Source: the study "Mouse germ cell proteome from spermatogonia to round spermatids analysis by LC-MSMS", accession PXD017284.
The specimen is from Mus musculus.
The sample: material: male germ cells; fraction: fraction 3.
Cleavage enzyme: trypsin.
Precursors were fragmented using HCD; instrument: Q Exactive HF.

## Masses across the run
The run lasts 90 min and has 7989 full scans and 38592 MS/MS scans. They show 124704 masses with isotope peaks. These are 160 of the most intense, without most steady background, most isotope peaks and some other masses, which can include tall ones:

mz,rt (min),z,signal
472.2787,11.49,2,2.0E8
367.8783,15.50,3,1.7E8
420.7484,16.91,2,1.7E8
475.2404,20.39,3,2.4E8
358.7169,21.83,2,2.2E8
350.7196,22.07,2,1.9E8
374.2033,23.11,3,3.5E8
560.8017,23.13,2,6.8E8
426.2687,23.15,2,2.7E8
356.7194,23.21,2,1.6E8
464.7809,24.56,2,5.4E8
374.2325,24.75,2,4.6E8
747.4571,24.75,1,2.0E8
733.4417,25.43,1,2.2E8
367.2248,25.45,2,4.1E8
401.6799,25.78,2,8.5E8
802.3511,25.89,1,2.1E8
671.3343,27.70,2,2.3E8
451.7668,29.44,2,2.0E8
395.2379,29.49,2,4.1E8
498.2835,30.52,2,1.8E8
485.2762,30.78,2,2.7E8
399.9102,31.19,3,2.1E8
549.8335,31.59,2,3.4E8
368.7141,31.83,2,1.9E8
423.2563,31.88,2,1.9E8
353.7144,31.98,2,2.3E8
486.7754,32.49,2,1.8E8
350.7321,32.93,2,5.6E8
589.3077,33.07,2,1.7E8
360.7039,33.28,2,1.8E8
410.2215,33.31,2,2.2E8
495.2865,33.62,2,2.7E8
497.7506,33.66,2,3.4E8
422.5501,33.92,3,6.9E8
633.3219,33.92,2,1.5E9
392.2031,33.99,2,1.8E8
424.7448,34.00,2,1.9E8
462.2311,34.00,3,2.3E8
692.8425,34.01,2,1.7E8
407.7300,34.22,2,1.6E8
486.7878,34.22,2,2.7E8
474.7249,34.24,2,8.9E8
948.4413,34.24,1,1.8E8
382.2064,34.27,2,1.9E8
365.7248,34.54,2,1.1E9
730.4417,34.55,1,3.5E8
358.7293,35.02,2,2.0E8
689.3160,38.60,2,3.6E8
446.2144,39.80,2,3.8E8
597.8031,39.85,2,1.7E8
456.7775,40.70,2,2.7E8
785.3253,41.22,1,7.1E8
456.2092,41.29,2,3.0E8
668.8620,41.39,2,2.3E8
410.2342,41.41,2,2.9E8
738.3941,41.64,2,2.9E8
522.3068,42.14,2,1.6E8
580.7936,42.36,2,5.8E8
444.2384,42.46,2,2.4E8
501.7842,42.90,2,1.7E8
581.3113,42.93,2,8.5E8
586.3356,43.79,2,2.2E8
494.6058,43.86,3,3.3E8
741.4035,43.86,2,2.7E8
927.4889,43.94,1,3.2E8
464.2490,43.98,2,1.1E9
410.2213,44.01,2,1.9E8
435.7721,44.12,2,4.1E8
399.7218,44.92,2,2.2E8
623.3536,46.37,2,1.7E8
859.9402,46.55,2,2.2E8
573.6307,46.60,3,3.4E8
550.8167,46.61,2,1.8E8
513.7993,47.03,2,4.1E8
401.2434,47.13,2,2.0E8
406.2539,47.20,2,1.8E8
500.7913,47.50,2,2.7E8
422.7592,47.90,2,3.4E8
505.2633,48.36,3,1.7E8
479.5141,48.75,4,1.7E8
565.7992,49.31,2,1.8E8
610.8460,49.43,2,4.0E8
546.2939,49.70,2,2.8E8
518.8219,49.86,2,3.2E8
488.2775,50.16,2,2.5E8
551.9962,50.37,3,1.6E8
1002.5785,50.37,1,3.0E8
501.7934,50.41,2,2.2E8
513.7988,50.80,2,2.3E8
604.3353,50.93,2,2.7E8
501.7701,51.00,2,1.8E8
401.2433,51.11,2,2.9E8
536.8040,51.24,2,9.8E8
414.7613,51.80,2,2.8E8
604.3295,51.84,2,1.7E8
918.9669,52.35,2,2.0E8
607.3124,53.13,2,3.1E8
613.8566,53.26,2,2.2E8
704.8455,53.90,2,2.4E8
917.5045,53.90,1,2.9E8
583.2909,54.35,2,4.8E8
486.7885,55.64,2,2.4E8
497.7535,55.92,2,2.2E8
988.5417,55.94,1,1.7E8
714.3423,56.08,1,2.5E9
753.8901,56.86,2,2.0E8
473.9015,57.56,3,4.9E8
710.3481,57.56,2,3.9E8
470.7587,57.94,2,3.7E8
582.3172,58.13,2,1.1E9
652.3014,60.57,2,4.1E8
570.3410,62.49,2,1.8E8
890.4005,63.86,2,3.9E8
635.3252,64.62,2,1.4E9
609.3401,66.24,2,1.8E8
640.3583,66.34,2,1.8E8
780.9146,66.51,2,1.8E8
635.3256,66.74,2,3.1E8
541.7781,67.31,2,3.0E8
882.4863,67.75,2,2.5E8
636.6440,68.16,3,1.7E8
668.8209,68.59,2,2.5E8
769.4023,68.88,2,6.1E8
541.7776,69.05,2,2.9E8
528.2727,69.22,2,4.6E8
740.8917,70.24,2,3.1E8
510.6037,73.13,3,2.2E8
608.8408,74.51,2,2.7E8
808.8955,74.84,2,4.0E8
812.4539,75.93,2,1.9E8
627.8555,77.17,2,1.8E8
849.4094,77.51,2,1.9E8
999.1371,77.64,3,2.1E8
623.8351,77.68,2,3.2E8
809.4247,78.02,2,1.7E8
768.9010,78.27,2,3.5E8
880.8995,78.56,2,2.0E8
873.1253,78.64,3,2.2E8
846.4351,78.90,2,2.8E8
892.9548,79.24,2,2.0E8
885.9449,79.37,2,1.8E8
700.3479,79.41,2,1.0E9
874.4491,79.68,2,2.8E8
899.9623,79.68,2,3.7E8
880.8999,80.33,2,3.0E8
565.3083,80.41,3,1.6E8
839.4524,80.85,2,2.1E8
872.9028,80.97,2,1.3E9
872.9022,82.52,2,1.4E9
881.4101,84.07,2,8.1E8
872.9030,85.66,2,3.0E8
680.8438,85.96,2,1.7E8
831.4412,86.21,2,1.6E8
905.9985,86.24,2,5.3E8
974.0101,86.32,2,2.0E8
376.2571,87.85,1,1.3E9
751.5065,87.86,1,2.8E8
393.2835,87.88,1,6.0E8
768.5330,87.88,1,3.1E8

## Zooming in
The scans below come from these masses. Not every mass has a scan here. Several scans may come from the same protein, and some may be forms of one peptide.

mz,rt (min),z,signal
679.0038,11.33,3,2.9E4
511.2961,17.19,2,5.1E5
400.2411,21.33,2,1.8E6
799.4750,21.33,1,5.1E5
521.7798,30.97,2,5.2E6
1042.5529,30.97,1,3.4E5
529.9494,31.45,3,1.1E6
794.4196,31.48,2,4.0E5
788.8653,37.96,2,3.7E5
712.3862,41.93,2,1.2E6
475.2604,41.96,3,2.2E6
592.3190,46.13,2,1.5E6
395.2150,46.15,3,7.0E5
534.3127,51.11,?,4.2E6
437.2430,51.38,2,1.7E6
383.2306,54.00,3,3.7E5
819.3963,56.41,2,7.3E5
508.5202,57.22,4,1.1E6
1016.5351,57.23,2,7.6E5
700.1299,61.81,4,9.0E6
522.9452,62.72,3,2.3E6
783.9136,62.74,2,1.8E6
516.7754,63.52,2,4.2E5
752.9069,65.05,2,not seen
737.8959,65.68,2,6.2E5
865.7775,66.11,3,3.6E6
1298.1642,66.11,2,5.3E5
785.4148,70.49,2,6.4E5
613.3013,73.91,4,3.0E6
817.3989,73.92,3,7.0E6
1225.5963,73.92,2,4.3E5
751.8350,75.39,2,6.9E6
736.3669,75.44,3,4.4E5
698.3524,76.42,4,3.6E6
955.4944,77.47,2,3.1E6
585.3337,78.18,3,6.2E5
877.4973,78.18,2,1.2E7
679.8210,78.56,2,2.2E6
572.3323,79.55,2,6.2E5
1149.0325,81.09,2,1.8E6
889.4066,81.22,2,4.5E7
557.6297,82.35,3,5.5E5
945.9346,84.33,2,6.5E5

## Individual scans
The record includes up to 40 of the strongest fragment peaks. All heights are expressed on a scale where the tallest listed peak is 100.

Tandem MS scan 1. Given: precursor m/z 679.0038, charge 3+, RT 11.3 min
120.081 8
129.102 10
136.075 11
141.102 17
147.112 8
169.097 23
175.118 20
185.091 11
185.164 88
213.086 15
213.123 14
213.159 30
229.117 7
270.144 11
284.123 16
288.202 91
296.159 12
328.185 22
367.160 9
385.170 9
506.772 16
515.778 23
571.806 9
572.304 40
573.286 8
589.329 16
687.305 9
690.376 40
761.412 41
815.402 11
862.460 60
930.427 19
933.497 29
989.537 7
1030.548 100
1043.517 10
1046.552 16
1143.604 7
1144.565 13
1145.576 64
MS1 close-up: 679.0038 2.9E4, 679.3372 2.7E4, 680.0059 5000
Ranking: no peptide assigned
Seems to contain ions of: VIDPATATSVDLR, 2+, precursor 679.36. Ions: 175.118 -> y1, 213.159 -> b2, 288.202 -> y2, 328.185 -> b3, 589.329 -> y5, 690.376 -> y6, 761.412 -> y7, 862.460 -> y8, 933.497 -> y9, 1030.548 -> y10, 1145.576 -> y11

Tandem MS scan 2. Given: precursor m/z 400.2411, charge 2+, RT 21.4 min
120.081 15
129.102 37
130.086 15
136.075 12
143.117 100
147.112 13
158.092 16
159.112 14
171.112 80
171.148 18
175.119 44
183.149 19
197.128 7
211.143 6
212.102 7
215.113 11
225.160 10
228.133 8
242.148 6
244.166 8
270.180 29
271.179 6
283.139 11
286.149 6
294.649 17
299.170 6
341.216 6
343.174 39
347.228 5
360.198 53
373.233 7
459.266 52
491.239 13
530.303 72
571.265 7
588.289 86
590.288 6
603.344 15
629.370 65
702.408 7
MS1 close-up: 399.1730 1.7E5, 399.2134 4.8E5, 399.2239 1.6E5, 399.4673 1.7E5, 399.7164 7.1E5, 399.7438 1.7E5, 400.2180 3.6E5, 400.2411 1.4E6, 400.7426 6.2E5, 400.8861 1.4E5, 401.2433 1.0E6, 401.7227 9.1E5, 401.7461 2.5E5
Ranking: {"AVVAVGAGR": "high"}
Protein: Protein mono-ADP-ribosyltransferase PARP12 (Parp12, Q8BZ20)
Peak identities: 143.117 -> a2, 158.092 -> y1-NH3, 171.112 -> b2, 175.119 -> y1, 215.113 -> y2-NH3, 228.133 -> AVG internal, 270.180 -> b3, 286.149 -> y3-NH3, 299.170 -> AVGA internal, 341.216 -> b4, 343.174 -> y4-NH3, 360.198 -> y4, 459.266 -> y5, 530.303 -> y6, 629.370 -> y7

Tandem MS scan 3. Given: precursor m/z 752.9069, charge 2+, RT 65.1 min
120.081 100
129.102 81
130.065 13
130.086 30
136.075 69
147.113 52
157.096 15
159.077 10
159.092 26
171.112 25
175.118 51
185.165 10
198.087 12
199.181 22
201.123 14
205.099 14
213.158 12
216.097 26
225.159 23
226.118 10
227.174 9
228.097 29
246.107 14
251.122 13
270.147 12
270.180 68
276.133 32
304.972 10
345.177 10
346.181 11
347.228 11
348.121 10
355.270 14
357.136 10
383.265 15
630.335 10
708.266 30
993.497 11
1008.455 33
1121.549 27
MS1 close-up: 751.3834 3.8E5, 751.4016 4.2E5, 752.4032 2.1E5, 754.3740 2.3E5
Ranking: {"LGVLLNSAEMETVK as its M+1 isotope": "fairly high"}
Protein: Meiosis-specific protein MEI4 (Mei4, Q8BRM6)
Peak identities: 129.102 -> y1-H2O, 130.086 -> y1-NH3, 147.113 -> y1, 171.112 -> b2, 270.180 -> b3, 347.228 -> y3, 355.270 -> a4, 383.265 -> b4, 1121.549 -> y10

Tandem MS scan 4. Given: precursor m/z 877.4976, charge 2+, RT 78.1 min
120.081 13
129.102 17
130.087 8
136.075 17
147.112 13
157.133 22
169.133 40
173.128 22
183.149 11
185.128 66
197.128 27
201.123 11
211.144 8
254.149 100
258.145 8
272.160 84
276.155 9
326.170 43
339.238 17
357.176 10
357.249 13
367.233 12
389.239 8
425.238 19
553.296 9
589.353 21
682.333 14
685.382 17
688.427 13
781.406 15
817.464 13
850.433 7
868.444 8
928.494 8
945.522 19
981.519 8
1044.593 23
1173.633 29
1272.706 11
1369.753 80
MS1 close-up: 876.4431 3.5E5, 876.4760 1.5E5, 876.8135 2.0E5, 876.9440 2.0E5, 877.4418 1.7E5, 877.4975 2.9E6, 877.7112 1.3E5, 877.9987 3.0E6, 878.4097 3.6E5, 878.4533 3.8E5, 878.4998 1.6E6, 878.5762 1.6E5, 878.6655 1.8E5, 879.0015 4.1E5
Ranking: {"IASLPVEVQEVSLLEK": "high"}
Protein: Regulation of nuclear pre-mRNA domain-containing protein 1A (Rprd1a, Q8VDS4)
Peak identities: 129.102 -> y1-H2O, 130.087 -> y1-NH3, 147.112 -> y1, 157.133 -> a2, 169.133 -> PV-CO internal, 173.128 -> SL-CO internal, 183.149 -> LP-CO internal, 185.128 -> b2, 197.128 -> PV internal, 201.123 -> SL internal, 211.144 -> LP internal, 254.149 -> b3-H2O, 258.145 -> y2-H2O, 272.160 -> b3, 276.155 -> y2, 326.170 -> PVE internal, 357.176 -> EVQ internal, 367.233 -> b4-H2O, 389.239 -> y3, 425.238 -> PVEV internal, 553.296 -> PVEVQ internal, 589.353 -> y5, 685.382 -> y12 2+, 688.427 -> y6, 817.464 -> y7, 928.494 -> y8-NH3, 945.522 -> y8, 1044.593 -> y9, 1173.633 -> y10, 1272.706 -> y11, 1369.753 -> y12

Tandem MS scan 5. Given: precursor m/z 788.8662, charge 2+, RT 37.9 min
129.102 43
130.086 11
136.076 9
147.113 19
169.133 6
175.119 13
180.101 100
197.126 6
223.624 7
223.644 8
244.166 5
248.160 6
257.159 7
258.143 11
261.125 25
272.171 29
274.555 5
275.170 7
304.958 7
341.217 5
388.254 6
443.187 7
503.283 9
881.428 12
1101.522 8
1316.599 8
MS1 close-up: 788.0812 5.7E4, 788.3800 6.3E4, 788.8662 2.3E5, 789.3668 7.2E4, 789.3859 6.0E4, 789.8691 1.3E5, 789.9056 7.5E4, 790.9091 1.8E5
Ranking: {"LM[+15.9949]SQGYSYQDIQK": "high"}
Protein: E3 ubiquitin-protein ligase CBL (Cbl, P22682)
Peak identities: 129.102 -> y1-H2O, 130.086 -> y1-NH3, 136.076 -> immonium Y, 147.113 -> y1, 197.126 -> b2-CH4SO, 257.159 -> y2-H2O, 258.143 -> y2-NH3, 261.125 -> b2, 275.170 -> y2, 388.254 -> y3, 503.283 -> y4, 881.428 -> y7, 1101.522 -> y9, 1316.599 -> y11

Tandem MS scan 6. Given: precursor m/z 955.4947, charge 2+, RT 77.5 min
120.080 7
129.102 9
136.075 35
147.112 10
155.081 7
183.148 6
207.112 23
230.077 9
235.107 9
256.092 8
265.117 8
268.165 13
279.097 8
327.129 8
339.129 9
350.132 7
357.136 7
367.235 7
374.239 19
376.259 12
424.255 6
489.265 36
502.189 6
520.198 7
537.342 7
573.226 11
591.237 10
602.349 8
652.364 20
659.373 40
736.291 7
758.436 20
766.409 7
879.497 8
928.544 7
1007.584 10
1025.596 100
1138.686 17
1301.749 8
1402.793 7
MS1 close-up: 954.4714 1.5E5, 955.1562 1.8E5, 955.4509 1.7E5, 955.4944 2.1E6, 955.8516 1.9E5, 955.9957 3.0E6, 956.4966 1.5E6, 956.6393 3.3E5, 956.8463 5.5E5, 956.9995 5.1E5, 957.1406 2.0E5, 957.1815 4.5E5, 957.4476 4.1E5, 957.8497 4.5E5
Ranking: {"AYDGTTYLPGIVGLN[+0.9840]NIK": "high"}
Protein: Ubiquitin carboxyl-terminal hydrolase 39 (Usp39, Q3TIX9)
Peak identities: 129.102 -> y1-H2O, 136.075 -> immonium Y, 147.112 -> y1, 155.081 -> PG internal, 207.112 -> a2, 230.077 -> N[+0.9840]N internal, 235.107 -> b2, 265.117 -> TY internal, 268.165 -> LPG internal, 279.097 -> YD internal, 350.132 -> b3, 367.235 -> PGIV internal, 374.239 -> y3, 424.255 -> PGIVG internal, 489.265 -> y4, 591.237 -> b6-H2O, 602.349 -> y5, 659.373 -> y6, 758.436 -> y7, 928.544 -> y9, 1025.596 -> y10, 1138.686 -> y11, 1301.749 -> y12, 1402.793 -> y13

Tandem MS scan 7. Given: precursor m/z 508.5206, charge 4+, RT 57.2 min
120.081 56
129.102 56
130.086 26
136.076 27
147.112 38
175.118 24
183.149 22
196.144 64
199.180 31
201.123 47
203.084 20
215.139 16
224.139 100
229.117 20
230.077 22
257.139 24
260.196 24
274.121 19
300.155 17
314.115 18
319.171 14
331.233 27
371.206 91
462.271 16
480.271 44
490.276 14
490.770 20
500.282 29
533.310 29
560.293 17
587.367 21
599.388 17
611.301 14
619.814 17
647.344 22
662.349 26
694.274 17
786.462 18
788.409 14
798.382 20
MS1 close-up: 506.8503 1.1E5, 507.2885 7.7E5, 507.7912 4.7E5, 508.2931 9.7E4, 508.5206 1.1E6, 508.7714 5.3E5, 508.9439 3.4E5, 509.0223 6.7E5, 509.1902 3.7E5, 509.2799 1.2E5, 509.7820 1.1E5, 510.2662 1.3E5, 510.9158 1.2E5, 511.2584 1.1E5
Ranking: {"QALHEVHPISSGLEAMALK": "fairly high"}
Protein: E3 ubiquitin-protein ligase CBL (Cbl, P22682)
Peak identities: 129.102 -> y1-H2O, 130.086 -> y1-NH3, 147.112 -> y1, 260.196 -> y2, 331.233 -> y3, 462.271 -> y4, 533.310 -> y5, 619.814 -> b12-H2O 2+, 662.349 -> y6, 798.382 -> b7-NH3

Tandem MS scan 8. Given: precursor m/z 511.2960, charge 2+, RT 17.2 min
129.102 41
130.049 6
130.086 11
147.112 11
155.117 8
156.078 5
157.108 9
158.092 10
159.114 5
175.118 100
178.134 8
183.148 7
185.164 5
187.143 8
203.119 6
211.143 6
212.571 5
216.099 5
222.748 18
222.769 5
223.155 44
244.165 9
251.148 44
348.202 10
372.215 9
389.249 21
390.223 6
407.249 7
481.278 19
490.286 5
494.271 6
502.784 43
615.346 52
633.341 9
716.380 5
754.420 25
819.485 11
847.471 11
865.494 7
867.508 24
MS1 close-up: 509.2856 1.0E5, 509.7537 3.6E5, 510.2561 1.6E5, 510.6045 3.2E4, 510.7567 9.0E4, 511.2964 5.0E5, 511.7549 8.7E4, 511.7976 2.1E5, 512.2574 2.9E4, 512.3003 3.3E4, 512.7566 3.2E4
Ranking: {"HLRPETLR": "fairly high"}
Protein: Nucleoside diphosphate kinase homolog 7 (Nme7, Q9QXL8)
Peak identities: 157.108 -> y1-H2O, 158.092 -> y1-NH3, 175.118 -> y1, 223.155 -> a2, 251.148 -> b2, 389.249 -> y3, 390.223 -> b3-NH3, 407.249 -> b3, 502.784 -> parent-NH3 2+, 615.346 -> y5, 633.341 -> b5, 716.380 -> b6-H2O, 754.420 -> y6-NH3, 847.471 -> b7

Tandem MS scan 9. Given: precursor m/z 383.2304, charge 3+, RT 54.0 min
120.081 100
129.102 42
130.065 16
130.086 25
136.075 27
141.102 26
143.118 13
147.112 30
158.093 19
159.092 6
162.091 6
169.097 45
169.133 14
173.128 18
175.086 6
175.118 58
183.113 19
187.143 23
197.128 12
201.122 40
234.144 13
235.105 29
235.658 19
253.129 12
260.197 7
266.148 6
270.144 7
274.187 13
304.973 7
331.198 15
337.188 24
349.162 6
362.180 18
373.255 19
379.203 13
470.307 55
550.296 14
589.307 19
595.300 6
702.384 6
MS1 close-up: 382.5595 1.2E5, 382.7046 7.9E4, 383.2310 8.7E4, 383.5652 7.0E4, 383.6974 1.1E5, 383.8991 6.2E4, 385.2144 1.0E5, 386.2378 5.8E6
Ranking: {"EVPAPALPVVR": "fairly high"}
Protein: Ubiquitin carboxyl-terminal hydrolase 39 (Usp39, Q3TIX9)
Peak identities: 158.093 -> y1-NH3, 175.118 -> y1, 201.122 -> a2, 235.658 -> y4 2+, 266.148 -> PAP internal, 274.187 -> y2, 337.188 -> PAPA internal, 373.255 -> y3, 470.307 -> y4

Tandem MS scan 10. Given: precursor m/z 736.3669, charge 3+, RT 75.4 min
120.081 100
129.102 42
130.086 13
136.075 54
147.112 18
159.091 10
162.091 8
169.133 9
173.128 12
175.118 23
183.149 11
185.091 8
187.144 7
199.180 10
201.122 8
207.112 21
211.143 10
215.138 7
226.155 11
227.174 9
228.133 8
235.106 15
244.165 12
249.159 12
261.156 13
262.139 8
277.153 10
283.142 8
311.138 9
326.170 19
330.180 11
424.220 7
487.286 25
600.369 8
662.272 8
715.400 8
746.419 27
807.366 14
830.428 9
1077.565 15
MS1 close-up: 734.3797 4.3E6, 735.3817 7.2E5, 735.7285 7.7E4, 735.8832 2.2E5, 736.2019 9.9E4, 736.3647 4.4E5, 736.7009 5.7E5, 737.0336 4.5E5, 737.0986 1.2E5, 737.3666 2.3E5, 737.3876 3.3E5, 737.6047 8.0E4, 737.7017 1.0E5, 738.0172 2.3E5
Ranking: {"FSLYFLAYEDKN[+0.9840]DIPKDK": "fairly high"}
Protein: Lactoylglutathione lyase (Glo1, Q9CPU0)
Peak identities: 120.081 -> immonium F, 129.102 -> y1-H2O, 130.086 -> y1-NH3, 136.075 -> immonium Y, 147.112 -> y1, 173.128 -> SL-CO internal, 183.149 -> IP-CO internal, 201.122 -> SL internal, 207.112 -> a2, 211.143 -> IP internal, 226.155 -> PK internal, 235.106 -> b2, 249.159 -> LY-CO internal, 261.156 -> FL internal, 262.139 -> y2, 277.153 -> LY internal, 283.142 -> YF-CO internal, 311.138 -> YF internal, 326.170 -> DIP internal, 330.180 -> b3-H2O, 424.220 -> LYF internal, 487.286 -> y4, 600.369 -> y5, 715.400 -> y6, 830.428 -> y7

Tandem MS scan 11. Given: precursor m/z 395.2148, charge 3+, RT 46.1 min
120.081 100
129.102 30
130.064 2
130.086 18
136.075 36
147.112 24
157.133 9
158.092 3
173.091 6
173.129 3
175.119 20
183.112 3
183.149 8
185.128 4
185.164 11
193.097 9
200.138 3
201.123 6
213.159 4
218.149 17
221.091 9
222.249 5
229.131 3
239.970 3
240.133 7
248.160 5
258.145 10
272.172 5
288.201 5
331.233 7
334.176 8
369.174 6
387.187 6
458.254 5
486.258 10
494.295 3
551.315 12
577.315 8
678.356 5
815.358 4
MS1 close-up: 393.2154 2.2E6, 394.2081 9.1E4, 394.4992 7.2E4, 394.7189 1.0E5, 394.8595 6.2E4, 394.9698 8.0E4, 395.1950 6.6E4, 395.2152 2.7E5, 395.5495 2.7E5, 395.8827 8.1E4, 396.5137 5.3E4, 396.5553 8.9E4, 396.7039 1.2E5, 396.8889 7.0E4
Ranking: {"KEEVFGYLAK": "high"}
Protein: Mediator of RNA polymerase II transcription subunit 12 (Med12, A2AGH6)
Peak identities: 120.081 -> immonium F, 129.102 -> y1-H2O, 130.086 -> y1-NH3, 136.075 -> immonium Y, 147.112 -> y1, 157.133 -> LA-CO internal, 185.128 -> LA internal, 193.097 -> GY-CO internal, 200.138 -> y2-H2O, 201.123 -> y2-NH3, 218.149 -> y2, 221.091 -> GY internal, 240.133 -> b2-H2O, 258.145 -> b2, 331.233 -> y3, 334.176 -> GYL internal, 369.174 -> b3-H2O, 387.187 -> b3, 486.258 -> b4, 494.295 -> y4, 551.315 -> y5

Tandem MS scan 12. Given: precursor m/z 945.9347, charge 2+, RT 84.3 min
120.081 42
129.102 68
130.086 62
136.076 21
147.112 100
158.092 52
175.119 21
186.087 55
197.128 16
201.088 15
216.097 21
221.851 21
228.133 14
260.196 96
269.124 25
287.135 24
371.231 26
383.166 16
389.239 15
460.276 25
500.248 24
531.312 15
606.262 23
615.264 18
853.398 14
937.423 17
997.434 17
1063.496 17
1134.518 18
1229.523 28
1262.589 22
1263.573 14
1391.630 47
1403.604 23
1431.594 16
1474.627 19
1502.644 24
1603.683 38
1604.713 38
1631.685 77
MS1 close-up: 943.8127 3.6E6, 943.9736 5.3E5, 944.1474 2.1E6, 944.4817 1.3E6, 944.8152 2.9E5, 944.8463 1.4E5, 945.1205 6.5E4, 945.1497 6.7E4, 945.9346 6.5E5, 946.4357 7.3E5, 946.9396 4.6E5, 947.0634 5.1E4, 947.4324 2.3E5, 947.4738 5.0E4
Ranking: unknown

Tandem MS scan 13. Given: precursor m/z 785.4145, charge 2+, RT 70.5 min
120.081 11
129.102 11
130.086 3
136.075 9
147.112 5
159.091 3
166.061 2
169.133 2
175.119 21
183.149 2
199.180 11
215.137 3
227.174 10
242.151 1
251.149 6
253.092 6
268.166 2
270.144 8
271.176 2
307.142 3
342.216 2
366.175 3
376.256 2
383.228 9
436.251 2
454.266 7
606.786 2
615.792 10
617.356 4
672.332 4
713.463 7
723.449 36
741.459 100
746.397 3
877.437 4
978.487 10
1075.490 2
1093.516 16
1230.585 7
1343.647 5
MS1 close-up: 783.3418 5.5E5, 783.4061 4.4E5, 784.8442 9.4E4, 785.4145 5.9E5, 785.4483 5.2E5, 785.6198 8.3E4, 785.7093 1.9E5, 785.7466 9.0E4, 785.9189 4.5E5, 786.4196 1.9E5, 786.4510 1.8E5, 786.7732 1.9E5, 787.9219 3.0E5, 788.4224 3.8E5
Ranking: {"IILHN[+0.9840]TMESLLER": "high"}
Protein: Synaptobrevin homolog YKT6 (Ykt6, Q9CQW1)
Peak identities: 175.119 -> y1, 199.180 -> a2, 227.174 -> b2, 366.175 -> LHN[+0.9840] internal, 606.786 -> y10-H2O 2+, 615.792 -> y10 2+, 617.356 -> y5, 672.332 -> y11 2+, 746.397 -> y6, 877.437 -> y7, 978.487 -> y8, 1075.490 -> y9-H2O, 1093.516 -> y9, 1230.585 -> y10, 1343.647 -> y11

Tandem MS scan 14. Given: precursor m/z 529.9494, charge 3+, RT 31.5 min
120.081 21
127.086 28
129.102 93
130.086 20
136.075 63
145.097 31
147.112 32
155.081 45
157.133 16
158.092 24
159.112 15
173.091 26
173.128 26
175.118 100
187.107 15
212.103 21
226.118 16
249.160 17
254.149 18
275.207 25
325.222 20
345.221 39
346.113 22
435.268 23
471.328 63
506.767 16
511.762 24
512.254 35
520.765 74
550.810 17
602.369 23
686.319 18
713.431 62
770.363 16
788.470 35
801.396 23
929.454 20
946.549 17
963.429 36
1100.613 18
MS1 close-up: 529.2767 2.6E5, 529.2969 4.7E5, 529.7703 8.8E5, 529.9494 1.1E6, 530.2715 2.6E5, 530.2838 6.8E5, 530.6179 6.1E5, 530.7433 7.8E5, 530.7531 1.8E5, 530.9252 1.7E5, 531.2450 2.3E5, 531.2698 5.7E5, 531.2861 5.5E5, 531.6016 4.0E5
Ranking: {"ATVSEGPSASVMPVKK": "high"}
Protein: Phosphatidylinositol 4-phosphate 5-kinase type-1 alpha (Pip5k1a, P70182)
Peak identities: 129.102 -> y1-H2O, 130.086 -> y1-NH3, 145.097 -> a2, 147.112 -> y1, 155.081 -> b2-H2O, 173.091 -> b2, 254.149 -> b3-H2O, 275.207 -> y2, 325.222 -> PVK internal, 471.328 -> y4, 550.810 -> y11 2+, 602.369 -> y5, 788.470 -> y7, 1100.613 -> y11

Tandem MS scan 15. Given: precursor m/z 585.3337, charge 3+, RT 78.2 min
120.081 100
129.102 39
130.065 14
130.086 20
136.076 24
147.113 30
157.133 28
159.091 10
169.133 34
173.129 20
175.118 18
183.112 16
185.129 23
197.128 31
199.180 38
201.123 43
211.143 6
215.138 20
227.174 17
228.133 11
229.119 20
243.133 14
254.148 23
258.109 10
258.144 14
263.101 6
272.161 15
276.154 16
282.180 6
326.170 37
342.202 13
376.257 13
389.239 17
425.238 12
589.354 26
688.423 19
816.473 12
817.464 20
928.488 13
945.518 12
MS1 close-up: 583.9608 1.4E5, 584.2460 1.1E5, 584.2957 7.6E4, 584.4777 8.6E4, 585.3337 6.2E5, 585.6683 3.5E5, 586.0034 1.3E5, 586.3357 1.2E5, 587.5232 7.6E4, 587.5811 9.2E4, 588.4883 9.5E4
Same neutral mass as scan 4, at another charge and at about the same time. Shared peaks include scan 4's b3, y1, y2, y3, y5, y6, y7 and y8.
Ranking: {"IASLPVEVQEVSLLEK": "high"}
Protein: Regulation of nuclear pre-mRNA domain-containing protein 1A (Rprd1a, Q8VDS4)
Peak identities: 129.102 -> y1-H2O, 130.086 -> y1-NH3, 147.113 -> y1, 157.133 -> a2, 185.129 -> b2, 254.148 -> b3-H2O, 258.144 -> y2-H2O, 272.161 -> b3, 276.154 -> y2, 326.170 -> PVE internal, 389.239 -> y3, 425.238 -> PVEV internal, 589.354 -> y5, 688.423 -> y6, 817.464 -> y7, 945.518 -> y8

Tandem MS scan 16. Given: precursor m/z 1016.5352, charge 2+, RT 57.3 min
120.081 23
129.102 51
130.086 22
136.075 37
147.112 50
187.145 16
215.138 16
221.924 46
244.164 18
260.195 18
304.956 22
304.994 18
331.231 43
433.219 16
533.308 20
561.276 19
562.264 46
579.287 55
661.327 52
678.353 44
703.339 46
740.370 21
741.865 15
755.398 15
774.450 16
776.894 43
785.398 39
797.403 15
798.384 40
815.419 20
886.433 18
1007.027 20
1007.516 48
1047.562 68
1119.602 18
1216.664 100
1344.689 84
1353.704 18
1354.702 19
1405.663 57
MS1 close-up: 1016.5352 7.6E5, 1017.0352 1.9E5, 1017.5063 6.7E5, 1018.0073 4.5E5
Ranking: {"QALHEVHPISSGLEAMALK as its M+1 isotope": "high"}
Protein: E3 ubiquitin-protein ligase CBL (Cbl, P22682)
Peak identities: 129.102 -> y1-H2O, 130.086 -> y1-NH3, 147.112 -> y1, 260.195 -> y2, 331.231 -> y3, 433.219 -> b4-NH3, 533.308 -> y5, 561.276 -> b5-H2O, 562.264 -> b5-NH3, 579.287 -> b5, 661.327 -> b6-NH3, 678.353 -> b6, 776.894 -> b15-NH3 2+, 785.398 -> b15 2+, 797.403 -> b7-H2O, 798.384 -> b7-NH3, 815.419 -> b7, 886.433 -> b17 2+, 1007.027 -> parent-H2O 2+, 1007.516 -> parent-NH3 2+, 1119.602 -> y11, 1216.664 -> y12, 1353.704 -> y13, 1354.702 -> y13 isotope

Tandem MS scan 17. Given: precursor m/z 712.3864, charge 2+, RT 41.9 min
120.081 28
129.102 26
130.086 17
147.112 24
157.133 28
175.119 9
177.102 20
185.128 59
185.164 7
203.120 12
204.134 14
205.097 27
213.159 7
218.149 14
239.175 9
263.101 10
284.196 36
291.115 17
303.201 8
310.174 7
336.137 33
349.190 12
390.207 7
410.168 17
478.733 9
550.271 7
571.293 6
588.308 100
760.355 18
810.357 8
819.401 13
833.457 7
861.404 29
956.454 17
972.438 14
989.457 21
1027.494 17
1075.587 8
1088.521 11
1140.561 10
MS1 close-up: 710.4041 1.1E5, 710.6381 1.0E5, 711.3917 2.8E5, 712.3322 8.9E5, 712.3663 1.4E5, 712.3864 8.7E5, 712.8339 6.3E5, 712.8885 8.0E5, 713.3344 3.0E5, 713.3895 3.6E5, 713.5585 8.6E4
Ranking: {"ALVIAHNNIEMAK": "high"}
Protein: E3 ubiquitin-protein ligase CBL (Cbl, P22682)
Peak identities: 129.102 -> y1-H2O, 130.086 -> y1-NH3, 147.112 -> y1, 157.133 -> a2, 185.128 -> b2, 218.149 -> y2, 284.196 -> b3, 349.190 -> y3, 478.733 -> y8 2+, 819.401 -> y7, 833.457 -> b8, 956.454 -> y8, 1027.494 -> y9, 1075.587 -> b10
Likely also present: GFMVQTGDPTGTGR, 2+, precursor 712.33. Ions: 175.119 -> y1, 205.097 -> b2, 336.137 -> b3, 390.207 -> y4, 588.308 -> y6, 760.355 -> y8, 861.404 -> y9, 989.457 -> y10

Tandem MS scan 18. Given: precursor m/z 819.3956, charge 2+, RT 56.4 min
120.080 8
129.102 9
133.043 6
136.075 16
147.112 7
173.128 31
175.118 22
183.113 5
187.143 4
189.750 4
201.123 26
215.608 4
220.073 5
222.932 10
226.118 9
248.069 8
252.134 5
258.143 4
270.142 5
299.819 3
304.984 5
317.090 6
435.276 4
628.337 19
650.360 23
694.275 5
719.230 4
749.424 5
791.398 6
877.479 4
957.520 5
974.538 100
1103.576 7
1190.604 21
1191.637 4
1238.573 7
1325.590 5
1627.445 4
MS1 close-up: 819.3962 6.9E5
Ranking: {"LSSC[+57.0215]SEPQVSQFIR": "high"}
Protein: ATP-binding cassette sub-family A member 2 (Abca2, P41234)
Peak identities: 120.080 -> immonium F, 133.043 -> immonium C(cam), 173.128 -> a2, 175.118 -> y1, 183.113 -> b2-H2O, 201.123 -> b2, 220.073 -> SC[+57.0215]-CO internal, 226.118 -> PQ internal, 248.069 -> SC[+57.0215] internal, 270.142 -> b3-H2O, 435.276 -> y3, 650.360 -> y5, 749.424 -> y6, 877.479 -> y7, 957.520 -> y8-NH3, 974.538 -> y8, 1103.576 -> y9, 1190.604 -> y10

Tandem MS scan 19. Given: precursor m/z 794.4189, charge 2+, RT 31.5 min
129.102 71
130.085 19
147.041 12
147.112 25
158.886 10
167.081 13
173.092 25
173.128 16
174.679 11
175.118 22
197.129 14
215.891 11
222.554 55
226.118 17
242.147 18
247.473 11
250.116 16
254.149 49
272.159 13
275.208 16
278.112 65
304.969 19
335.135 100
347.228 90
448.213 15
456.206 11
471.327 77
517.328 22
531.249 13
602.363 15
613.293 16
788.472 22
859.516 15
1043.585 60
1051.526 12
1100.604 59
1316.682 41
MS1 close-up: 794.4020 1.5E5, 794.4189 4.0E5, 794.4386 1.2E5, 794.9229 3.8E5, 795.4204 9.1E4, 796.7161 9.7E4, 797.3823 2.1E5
Same neutral mass as scan 14, in a different charge state and at about the same time. The peaks in common include that scan's b2, y1, y2, y4, y5, y7 and y11.
Ranking: {"ATVSEGPSASVMPVKK": "high"}
Protein: Phosphatidylinositol 4-phosphate 5-kinase type-1 alpha (Pip5k1a, P70182)
Peak identities: 129.102 -> y1-H2O, 130.085 -> y1-NH3, 147.112 -> y1, 173.092 -> b2, 254.149 -> b3-H2O, 272.159 -> b3, 275.208 -> y2, 471.327 -> y4, 602.363 -> y5, 788.472 -> y7, 1043.585 -> y10, 1100.604 -> y11, 1316.682 -> y13

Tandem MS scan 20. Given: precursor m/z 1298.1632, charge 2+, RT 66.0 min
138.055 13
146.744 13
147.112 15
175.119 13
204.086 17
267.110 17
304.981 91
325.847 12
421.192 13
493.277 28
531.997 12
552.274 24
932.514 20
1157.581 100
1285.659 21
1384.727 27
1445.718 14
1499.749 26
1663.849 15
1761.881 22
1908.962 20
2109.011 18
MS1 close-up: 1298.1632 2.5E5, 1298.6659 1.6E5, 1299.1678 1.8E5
Ranking: {"ATGSAVSIFVYDVKPGAEEQTQVAK": "fairly high"}
Protein: N-terminal kinase-like protein (Scyl1, Q9EQC5)
Peak identities: 147.112 -> y1, 1285.659 -> y12, 1384.727 -> y13, 1499.749 -> y14, 1663.849 -> b17, 1761.881 -> y16, 1908.962 -> y17

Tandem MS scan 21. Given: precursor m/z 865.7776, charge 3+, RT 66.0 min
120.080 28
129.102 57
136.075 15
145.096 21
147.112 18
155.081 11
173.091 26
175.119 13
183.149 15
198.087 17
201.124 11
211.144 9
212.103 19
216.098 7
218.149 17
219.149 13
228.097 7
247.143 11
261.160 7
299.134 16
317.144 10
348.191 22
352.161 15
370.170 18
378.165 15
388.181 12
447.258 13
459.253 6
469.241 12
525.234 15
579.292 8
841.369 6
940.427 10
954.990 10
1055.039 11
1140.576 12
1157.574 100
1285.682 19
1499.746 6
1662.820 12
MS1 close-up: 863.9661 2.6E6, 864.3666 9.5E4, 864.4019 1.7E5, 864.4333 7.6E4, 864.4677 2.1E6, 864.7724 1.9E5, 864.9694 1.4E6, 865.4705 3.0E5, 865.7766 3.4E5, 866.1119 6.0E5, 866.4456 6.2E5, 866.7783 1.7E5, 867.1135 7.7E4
Same neutral mass as scan 20, in a different charge state and at about the same time. Recurring here: that scan's y1, y12 and y14.
Ranking: {"ATGSAVSIFVYDVKPGAEEQTQVAK": "fairly high"}
Protein: N-terminal kinase-like protein (Scyl1, Q9EQC5)
Peak identities: 120.080 -> immonium F, 129.102 -> y1-H2O, 136.075 -> immonium Y, 145.096 -> a2, 147.112 -> y1, 155.081 -> b2-H2O, 173.091 -> b2, 198.087 -> GSA-H2O internal, 201.124 -> y2-NH3, 212.103 -> b3-H2O, 216.098 -> GSA internal, 218.149 -> y2, 219.149 -> FV-CO internal, 247.143 -> FV internal, 261.160 -> IF internal, 299.134 -> b4-H2O, 317.144 -> b4, 348.191 -> SIF internal, 370.170 -> b5-H2O, 378.165 -> VYD internal, 388.181 -> b5, 447.258 -> VSIF internal, 469.241 -> b6-H2O, 525.234 -> FVYD internal, 579.292 -> y11 2+, 954.990 -> y17 2+, 1055.039 -> y19 2+, 1157.574 -> y11, 1285.682 -> y12, 1499.746 -> y14, 1662.820 -> y15

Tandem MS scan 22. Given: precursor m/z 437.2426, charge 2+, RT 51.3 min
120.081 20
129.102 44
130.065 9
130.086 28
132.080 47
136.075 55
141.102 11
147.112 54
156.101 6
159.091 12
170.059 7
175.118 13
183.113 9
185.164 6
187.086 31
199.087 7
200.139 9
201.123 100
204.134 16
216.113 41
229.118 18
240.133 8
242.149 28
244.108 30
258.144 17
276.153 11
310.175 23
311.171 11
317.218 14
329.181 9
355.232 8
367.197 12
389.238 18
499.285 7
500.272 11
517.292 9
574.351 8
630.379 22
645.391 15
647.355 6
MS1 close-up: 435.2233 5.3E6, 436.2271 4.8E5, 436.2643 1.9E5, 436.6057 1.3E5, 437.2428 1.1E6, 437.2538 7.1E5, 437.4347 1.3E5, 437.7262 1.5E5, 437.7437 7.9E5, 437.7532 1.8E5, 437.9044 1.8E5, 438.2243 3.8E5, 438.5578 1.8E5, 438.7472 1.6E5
Ranking: {"GWIQLEK": "high"}
Protein: Ligand dependent nuclear receptor corepressor (Lcor, A0A571BF12)
Peak identities: 129.102 -> y1-H2O, 130.086 -> y1-NH3, 147.112 -> y1, 159.091 -> immonium W, 216.113 -> a2, 244.108 -> b2, 258.144 -> y2-H2O, 276.153 -> y2, 355.232 -> IQL internal, 389.238 -> y3, 499.285 -> y4-H2O, 500.272 -> y4-NH3, 517.292 -> y4, 630.379 -> y5

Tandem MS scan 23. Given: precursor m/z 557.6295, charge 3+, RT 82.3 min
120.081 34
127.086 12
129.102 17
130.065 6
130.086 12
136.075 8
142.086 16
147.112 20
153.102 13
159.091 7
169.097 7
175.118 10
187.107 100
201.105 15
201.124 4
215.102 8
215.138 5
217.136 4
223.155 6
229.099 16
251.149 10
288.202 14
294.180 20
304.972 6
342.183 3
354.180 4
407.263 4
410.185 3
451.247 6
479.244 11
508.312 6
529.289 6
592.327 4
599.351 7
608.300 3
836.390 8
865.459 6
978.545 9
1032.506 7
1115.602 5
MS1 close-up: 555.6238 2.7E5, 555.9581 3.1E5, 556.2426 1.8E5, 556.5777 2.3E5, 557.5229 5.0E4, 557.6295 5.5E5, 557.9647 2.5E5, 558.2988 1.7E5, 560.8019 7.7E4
Ranking: {"DVPMLHLDEITLFK": "high"}
Protein: F-box and leucine-rich repeat protein 18 (Fbxl18, E9PYR1)
Peak identities: 120.081 -> immonium F, 129.102 -> y1-H2O, 130.086 -> y1-NH3, 147.112 -> y1, 187.107 -> a2, 201.105 -> PM-CO internal, 215.102 -> b2, 215.138 -> IT internal, 223.155 -> LH-CO internal, 229.099 -> PM internal, 251.149 -> LH internal, 294.180 -> y2, 342.183 -> PML internal, 407.263 -> y3, 479.244 -> PMLH internal, 508.312 -> y4, 592.327 -> PMLHL internal, 865.459 -> y7, 978.545 -> y8, 1115.602 -> y9

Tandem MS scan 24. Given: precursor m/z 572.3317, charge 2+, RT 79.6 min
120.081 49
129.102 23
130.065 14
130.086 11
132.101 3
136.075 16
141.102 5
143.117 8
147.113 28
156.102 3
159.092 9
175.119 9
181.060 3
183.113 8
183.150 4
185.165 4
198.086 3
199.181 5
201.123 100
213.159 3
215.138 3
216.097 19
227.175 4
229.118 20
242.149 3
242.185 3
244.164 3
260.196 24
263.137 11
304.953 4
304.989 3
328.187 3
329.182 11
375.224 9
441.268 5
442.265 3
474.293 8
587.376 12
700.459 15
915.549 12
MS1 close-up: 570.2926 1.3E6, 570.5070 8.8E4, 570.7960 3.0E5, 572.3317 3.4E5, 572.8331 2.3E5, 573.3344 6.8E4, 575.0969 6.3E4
Ranking: {"DLSQILVDIK": "low", "DISQILVDIK": "low"}
The sequence fits with Ile and with Leu.
Protein: Enhancer of polycomb homolog 1 (Epc1, Q8C9X6)
Peak identities, assuming the first: 129.102 -> y1-H2O, 130.086 -> y1-NH3, 147.113 -> y1, 185.165 -> LV-CO internal, 198.086 -> SQ-H2O internal, 199.181 -> IL-CO internal, 201.123 -> a2, 213.159 -> LV internal, 216.097 -> SQ internal, 227.175 -> IL internal, 229.118 -> b2, 242.149 -> QI internal, 242.185 -> y2-H2O, 260.196 -> y2, 328.187 -> LVD internal, 329.182 -> LSQ internal, 375.224 -> y3, 441.268 -> ILVD internal, 442.265 -> LSQI internal, 474.293 -> y4, 587.376 -> y5, 700.459 -> y6, 915.549 -> y8

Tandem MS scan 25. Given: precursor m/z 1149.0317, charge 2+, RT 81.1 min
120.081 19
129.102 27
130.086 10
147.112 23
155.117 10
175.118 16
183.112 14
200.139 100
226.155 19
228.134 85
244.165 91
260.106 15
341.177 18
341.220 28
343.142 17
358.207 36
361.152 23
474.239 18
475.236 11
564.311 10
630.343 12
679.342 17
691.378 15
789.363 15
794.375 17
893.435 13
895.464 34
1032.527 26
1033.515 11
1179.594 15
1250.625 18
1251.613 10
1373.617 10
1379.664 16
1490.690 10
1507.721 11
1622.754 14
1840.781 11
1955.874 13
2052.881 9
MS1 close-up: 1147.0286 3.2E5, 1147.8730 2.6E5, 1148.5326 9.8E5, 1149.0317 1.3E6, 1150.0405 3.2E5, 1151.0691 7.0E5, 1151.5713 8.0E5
Ranking: {"NLIDSMDQEAFHGFSFVNPK as its M+1 isotope": "high"}
Protein: Protein kinase C delta type (Prkcd, P28867)
Peak identities: 120.081 -> immonium F, 129.102 -> y1-H2O, 130.086 -> y1-NH3, 147.112 -> y1, 200.139 -> a2, 226.155 -> y2-H2O, 228.134 -> b2, 244.165 -> y2, 341.177 -> y3-NH3, 341.220 -> b3, 358.207 -> y3, 691.378 -> y6, 895.464 -> y8, 1032.527 -> y9, 1179.594 -> y10, 1250.625 -> y11, 1379.664 -> y12, 1490.690 -> y13-NH3, 1507.721 -> y13, 1622.754 -> y14, 1955.874 -> y17, 2052.881 -> b18

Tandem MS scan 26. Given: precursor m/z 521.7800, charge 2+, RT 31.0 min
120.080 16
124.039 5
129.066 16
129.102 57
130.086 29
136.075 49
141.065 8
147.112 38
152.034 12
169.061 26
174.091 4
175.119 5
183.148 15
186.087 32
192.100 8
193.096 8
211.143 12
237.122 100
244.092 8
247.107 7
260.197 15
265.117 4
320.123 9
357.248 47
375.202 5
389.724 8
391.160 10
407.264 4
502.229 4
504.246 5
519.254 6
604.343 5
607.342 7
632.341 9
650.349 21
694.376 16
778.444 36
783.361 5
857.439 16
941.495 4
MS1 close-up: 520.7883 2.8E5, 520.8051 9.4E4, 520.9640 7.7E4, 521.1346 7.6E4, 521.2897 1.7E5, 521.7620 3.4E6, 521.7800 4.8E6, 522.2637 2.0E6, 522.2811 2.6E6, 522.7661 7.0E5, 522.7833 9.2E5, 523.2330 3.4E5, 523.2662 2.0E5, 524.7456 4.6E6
Ranking: {"TYKENFLK": "high"}
Protein: Ubiquitin carboxyl-terminal hydrolase 39 (Usp39, Q3TIX9)
Peak identities: 120.080 -> immonium F, 129.102 -> y1-H2O, 130.086 -> y1-NH3, 136.075 -> immonium Y, 147.112 -> y1, 237.122 -> a2, 244.092 -> EN internal, 247.107 -> b2-H2O, 260.197 -> y2, 265.117 -> b2, 375.202 -> b3-H2O, 389.724 -> y6 2+, 391.160 -> ENF internal, 407.264 -> y3, 504.246 -> b4-H2O, 519.254 -> KENF internal, 632.341 -> y5-H2O, 650.349 -> y5, 778.444 -> y6, 783.361 -> b6

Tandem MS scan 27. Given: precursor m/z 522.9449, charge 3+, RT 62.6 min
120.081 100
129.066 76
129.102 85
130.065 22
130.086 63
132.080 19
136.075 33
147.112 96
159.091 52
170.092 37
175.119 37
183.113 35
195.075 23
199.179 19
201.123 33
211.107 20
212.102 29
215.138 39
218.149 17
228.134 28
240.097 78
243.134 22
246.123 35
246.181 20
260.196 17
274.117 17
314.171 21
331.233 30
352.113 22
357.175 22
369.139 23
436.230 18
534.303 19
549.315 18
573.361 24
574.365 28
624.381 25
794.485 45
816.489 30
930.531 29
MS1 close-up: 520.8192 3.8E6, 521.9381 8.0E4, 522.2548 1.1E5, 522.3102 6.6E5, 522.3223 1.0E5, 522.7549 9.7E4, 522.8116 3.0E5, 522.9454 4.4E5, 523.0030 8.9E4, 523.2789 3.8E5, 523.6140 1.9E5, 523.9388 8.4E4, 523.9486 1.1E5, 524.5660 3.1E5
Ranking: {"EQELSWGLHQIVK": "fairly high"}
Protein: N-terminal kinase-like protein (Scyl1, Q9EQC5)
Peak identities: 129.102 -> y1-H2O, 130.086 -> y1-NH3, 147.112 -> y1, 159.091 -> immonium W, 240.097 -> b2-H2O, 246.181 -> y2, 369.139 -> b3-H2O, 436.230 -> GLHQ internal, 534.303 -> y9 2+, 624.381 -> y5, 794.485 -> y7

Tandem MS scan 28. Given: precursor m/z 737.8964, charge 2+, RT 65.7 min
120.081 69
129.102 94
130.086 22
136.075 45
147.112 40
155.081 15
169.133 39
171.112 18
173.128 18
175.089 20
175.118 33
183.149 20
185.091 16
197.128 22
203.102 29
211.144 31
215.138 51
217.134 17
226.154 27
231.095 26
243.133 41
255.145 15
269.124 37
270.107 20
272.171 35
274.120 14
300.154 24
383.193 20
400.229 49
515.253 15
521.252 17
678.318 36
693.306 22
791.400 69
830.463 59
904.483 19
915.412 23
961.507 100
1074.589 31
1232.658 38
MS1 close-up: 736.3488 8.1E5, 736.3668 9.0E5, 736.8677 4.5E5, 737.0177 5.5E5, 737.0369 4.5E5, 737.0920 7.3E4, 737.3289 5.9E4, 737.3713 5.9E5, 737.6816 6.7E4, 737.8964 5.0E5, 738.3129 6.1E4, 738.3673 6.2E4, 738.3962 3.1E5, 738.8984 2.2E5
Ranking: {"IEGTLGILYDQPR": "high"}
Protein: Mediator of RNA polymerase II transcription subunit 12 (Med12, A2AGH6)
Peak identities: 136.075 -> immonium Y, 171.112 -> LG internal, 175.118 -> y1, 215.138 -> a2, 243.133 -> b2, 255.145 -> y2-NH3, 272.171 -> y2, 300.154 -> b3, 383.193 -> b4-H2O, 400.229 -> y3, 515.253 -> y4, 678.318 -> y5, 791.400 -> y6, 904.483 -> y7, 961.507 -> y8, 1074.589 -> y9, 1232.658 -> y11

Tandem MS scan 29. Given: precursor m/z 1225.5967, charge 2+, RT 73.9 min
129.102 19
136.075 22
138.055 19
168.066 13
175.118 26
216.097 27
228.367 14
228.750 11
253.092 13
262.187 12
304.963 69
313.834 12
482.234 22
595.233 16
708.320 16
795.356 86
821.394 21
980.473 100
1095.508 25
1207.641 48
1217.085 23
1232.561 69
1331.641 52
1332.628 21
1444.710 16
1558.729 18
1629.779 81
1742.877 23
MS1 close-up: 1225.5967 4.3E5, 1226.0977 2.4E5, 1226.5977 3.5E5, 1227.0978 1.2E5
Ranking: {"NTTYDLIANIVHDGKPSEGSYR": "high"}
Protein: Ubiquitin carboxyl-terminal hydrolase 39 (Usp39, Q3TIX9)
Peak identities: 136.075 -> immonium Y, 175.118 -> y1, 216.097 -> b2, 253.092 -> HD internal, 482.234 -> y4, 595.233 -> b5, 708.320 -> b6, 795.356 -> y7, 821.394 -> b7, 980.473 -> y9, 1095.508 -> y10, 1217.085 -> parent-NH3 2+, 1232.561 -> y11, 1331.641 -> y12, 1444.710 -> y13, 1629.779 -> y15, 1742.877 -> y16

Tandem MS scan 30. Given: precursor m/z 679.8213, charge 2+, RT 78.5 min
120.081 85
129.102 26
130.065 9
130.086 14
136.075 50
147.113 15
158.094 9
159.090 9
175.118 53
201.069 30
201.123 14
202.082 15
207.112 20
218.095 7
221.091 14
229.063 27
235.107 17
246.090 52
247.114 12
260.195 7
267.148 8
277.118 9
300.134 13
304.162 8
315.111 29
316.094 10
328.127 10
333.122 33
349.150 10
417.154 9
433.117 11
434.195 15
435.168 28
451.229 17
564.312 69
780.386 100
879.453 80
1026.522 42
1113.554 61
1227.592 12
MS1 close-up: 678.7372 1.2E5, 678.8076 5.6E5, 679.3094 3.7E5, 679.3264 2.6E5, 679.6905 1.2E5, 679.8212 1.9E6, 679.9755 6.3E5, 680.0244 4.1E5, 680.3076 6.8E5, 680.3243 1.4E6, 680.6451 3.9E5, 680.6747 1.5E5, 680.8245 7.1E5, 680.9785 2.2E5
Ranking: {"MNSFVTDIFER": "high"}
Protein: Histone H2B type 1-A (H2bc1, P70696)
Peak identities: 120.081 -> immonium F, 158.094 -> y1-NH3, 175.118 -> y1, 201.123 -> VT internal, 202.082 -> NS internal, 207.112 -> SF-CO internal, 218.095 -> a2, 229.063 -> b2-NH3, 235.107 -> SF internal, 246.090 -> b2, 277.118 -> FE internal, 304.162 -> y2, 315.111 -> b3-H2O, 316.094 -> b3-NH3, 333.122 -> b3, 349.150 -> NSF internal, 451.229 -> y3, 564.312 -> y4, 780.386 -> y6, 879.453 -> y7, 1026.522 -> y8, 1113.554 -> y9, 1227.592 -> y10

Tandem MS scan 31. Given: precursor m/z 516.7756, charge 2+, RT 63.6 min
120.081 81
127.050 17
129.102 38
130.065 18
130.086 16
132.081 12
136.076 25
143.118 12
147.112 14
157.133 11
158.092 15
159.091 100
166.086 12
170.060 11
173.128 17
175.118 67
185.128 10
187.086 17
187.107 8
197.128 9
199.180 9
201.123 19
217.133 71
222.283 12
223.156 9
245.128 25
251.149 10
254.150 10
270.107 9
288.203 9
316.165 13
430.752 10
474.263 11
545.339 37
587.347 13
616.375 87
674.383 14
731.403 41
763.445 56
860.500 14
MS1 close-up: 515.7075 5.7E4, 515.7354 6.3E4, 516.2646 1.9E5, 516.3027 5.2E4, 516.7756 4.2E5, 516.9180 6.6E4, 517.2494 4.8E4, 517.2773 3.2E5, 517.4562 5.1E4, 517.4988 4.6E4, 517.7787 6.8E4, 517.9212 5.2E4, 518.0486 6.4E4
Ranking: {"GDPFAALSVR": "high"}
Protein: N-terminal kinase-like protein (Scyl1, Q9EQC5)
Peak identities: 120.081 -> immonium F, 158.092 -> y1-NH3, 175.118 -> y1, 270.107 -> b3, 316.165 -> PFA internal, 430.752 -> y8 2+, 545.339 -> y5, 616.375 -> y6, 763.445 -> y7, 860.500 -> y8

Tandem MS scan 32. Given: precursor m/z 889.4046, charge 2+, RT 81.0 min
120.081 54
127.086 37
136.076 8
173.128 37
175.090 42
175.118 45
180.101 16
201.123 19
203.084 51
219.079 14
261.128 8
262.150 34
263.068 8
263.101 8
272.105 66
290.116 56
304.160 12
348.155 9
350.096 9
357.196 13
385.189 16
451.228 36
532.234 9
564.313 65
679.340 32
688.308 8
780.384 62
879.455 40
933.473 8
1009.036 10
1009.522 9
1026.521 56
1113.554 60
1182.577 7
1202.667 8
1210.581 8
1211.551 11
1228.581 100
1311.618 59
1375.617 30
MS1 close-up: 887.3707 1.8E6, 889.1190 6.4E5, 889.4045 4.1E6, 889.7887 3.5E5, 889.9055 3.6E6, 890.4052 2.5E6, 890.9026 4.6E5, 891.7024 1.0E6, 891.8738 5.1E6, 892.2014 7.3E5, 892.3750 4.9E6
Compared with scan 30, the neutral mass is about 419.17 Da heavier. The peaks in common include that scan's y1, y2, y3, y4, y6, y7, y8 and y9.
Ranking: {"AMSIM[+15.9949]N[+0.9840]SFVTDIFER": "high"}
Protein: Histone H2B type 1-A (H2bc1, P70696)
Peak identities: 120.081 -> immonium F, 173.128 -> SI-CO internal, 175.090 -> a2, 175.118 -> y1, 201.123 -> SI internal, 203.084 -> b2, 219.079 -> MS internal, 261.128 -> IM[+15.9949] internal, 263.068 -> M[+15.9949]N[+0.9840] internal, 272.105 -> b3-H2O, 290.116 -> b3, 304.160 -> y2, 348.155 -> SIM[+15.9949] internal, 385.189 -> b4-H2O, 451.228 -> y3, 564.313 -> y4, 679.340 -> y5, 688.308 -> y11 2+, 780.384 -> y6, 879.455 -> y7, 1026.521 -> y8, 1113.554 -> y9, 1210.581 -> y10-H2O, 1211.551 -> y10-NH3, 1228.581 -> y10, 1311.618 -> y11-CH4SO, 1375.617 -> y11

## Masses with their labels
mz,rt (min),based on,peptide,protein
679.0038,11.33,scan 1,unlabelled,-
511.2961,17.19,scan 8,HLRPETLR,Nme7
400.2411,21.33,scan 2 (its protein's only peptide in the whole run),AVVAVGAGR,Parp12 (rests on one peptide)
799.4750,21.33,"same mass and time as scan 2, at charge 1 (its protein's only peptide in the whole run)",AVVAVGAGR,Parp12 (rests on one peptide)
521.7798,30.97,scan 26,TYKENFLK,Usp39
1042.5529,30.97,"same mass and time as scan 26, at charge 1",TYKENFLK,Usp39
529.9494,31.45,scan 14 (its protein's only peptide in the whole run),ATVSEGPSASVMPVKK,Pip5k1a (rests on one peptide)
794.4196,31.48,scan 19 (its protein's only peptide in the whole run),ATVSEGPSASVMPVKK,Pip5k1a (rests on one peptide)
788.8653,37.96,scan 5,LM[+15.9949]SQGYSYQDIQK,Cbl
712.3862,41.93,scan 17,ALVIAHNNIEMAK,Cbl
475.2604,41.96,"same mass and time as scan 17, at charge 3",ALVIAHNNIEMAK,Cbl
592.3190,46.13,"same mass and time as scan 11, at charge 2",KEEVFGYLAK,Med12
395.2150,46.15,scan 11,KEEVFGYLAK,Med12
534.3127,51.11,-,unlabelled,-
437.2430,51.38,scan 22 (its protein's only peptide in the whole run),GWIQLEK,Lcor (rests on one peptide)
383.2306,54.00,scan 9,EVPAPALPVVR,Usp39
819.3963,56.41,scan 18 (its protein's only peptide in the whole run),LSSC[+57.0215]SEPQVSQFIR,Abca2 (rests on one peptide)
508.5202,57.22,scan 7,QALHEVHPISSGLEAMALK,Cbl
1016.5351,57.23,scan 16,QALHEVHPISSGLEAMALK as its M+1 isotope,Cbl
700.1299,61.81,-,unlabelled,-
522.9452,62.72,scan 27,EQELSWGLHQIVK,Scyl1
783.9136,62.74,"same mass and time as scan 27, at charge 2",EQELSWGLHQIVK,Scyl1
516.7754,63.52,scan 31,GDPFAALSVR,Scyl1
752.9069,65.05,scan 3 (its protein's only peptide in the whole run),LGVLLNSAEMETVK as its M+1 isotope,Mei4 (rests on one peptide)
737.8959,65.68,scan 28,IEGTLGILYDQPR,Med12
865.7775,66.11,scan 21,ATGSAVSIFVYDVKPGAEEQTQVAK,Scyl1
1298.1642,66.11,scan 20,ATGSAVSIFVYDVKPGAEEQTQVAK,Scyl1
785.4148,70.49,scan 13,IILHN[+0.9840]TMESLLER,Ykt6
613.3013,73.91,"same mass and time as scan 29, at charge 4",NTTYDLIANIVHDGKPSEGSYR,Usp39
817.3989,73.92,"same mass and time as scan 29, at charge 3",NTTYDLIANIVHDGKPSEGSYR,Usp39
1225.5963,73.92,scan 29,NTTYDLIANIVHDGKPSEGSYR,Usp39
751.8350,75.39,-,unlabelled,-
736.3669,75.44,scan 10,FSLYFLAYEDKN[+0.9840]DIPKDK,Glo1
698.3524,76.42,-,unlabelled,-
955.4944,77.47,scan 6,AYDGTTYLPGIVGLN[+0.9840]NIK,Usp39
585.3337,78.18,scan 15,IASLPVEVQEVSLLEK,Rprd1a
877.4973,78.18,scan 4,IASLPVEVQEVSLLEK,Rprd1a
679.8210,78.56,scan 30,MNSFVTDIFER,H2bc1
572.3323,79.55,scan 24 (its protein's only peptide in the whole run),DLSQILVDIK (I or L uncertain),Epc1 (rests on one peptide)
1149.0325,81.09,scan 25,NLIDSMDQEAFHGFSFVNPK as its M+1 isotope,Prkcd
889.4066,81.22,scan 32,AMSIM[+15.9949]N[+0.9840]SFVTDIFER,H2bc1
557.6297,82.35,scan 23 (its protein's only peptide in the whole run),DVPMLHLDEITLFK,Fbxl18 (rests on one peptide)
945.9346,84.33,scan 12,unlabelled,-

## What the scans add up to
- Scans 5, 7, 16 and 17: 3 peptides of E3 ubiquitin-protein ligase CBL (Cbl, P22682). These scans cover residues 205-223 and 871-896 of its 913 residues.
- Scans 6, 9, 26 and 29: 4 peptides of Ubiquitin carboxyl-terminal hydrolase 39 (Usp39, Q3TIX9). These scans cover residues 60-70, 213-230, 431-438 and 493-514 of its 564 residues.
- Scans 11 and 28: 2 peptides of Mediator of RNA polymerase II transcription subunit 12 (Med12, A2AGH6). These scans cover residues 139-148 and 719-731 of its 2190 residues.
- Scans 20, 21, 27 and 31: 3 peptides of N-terminal kinase-like protein (Scyl1, Q9EQC5). These scans cover residues 38-62, 114-126 and 732-741 of its 806 residues.
- Scans 30 and 32: 2 peptides of Histone H2B type 1-A (H2bc1, P70696). These scans cover residues 60-74 of its 127 residues.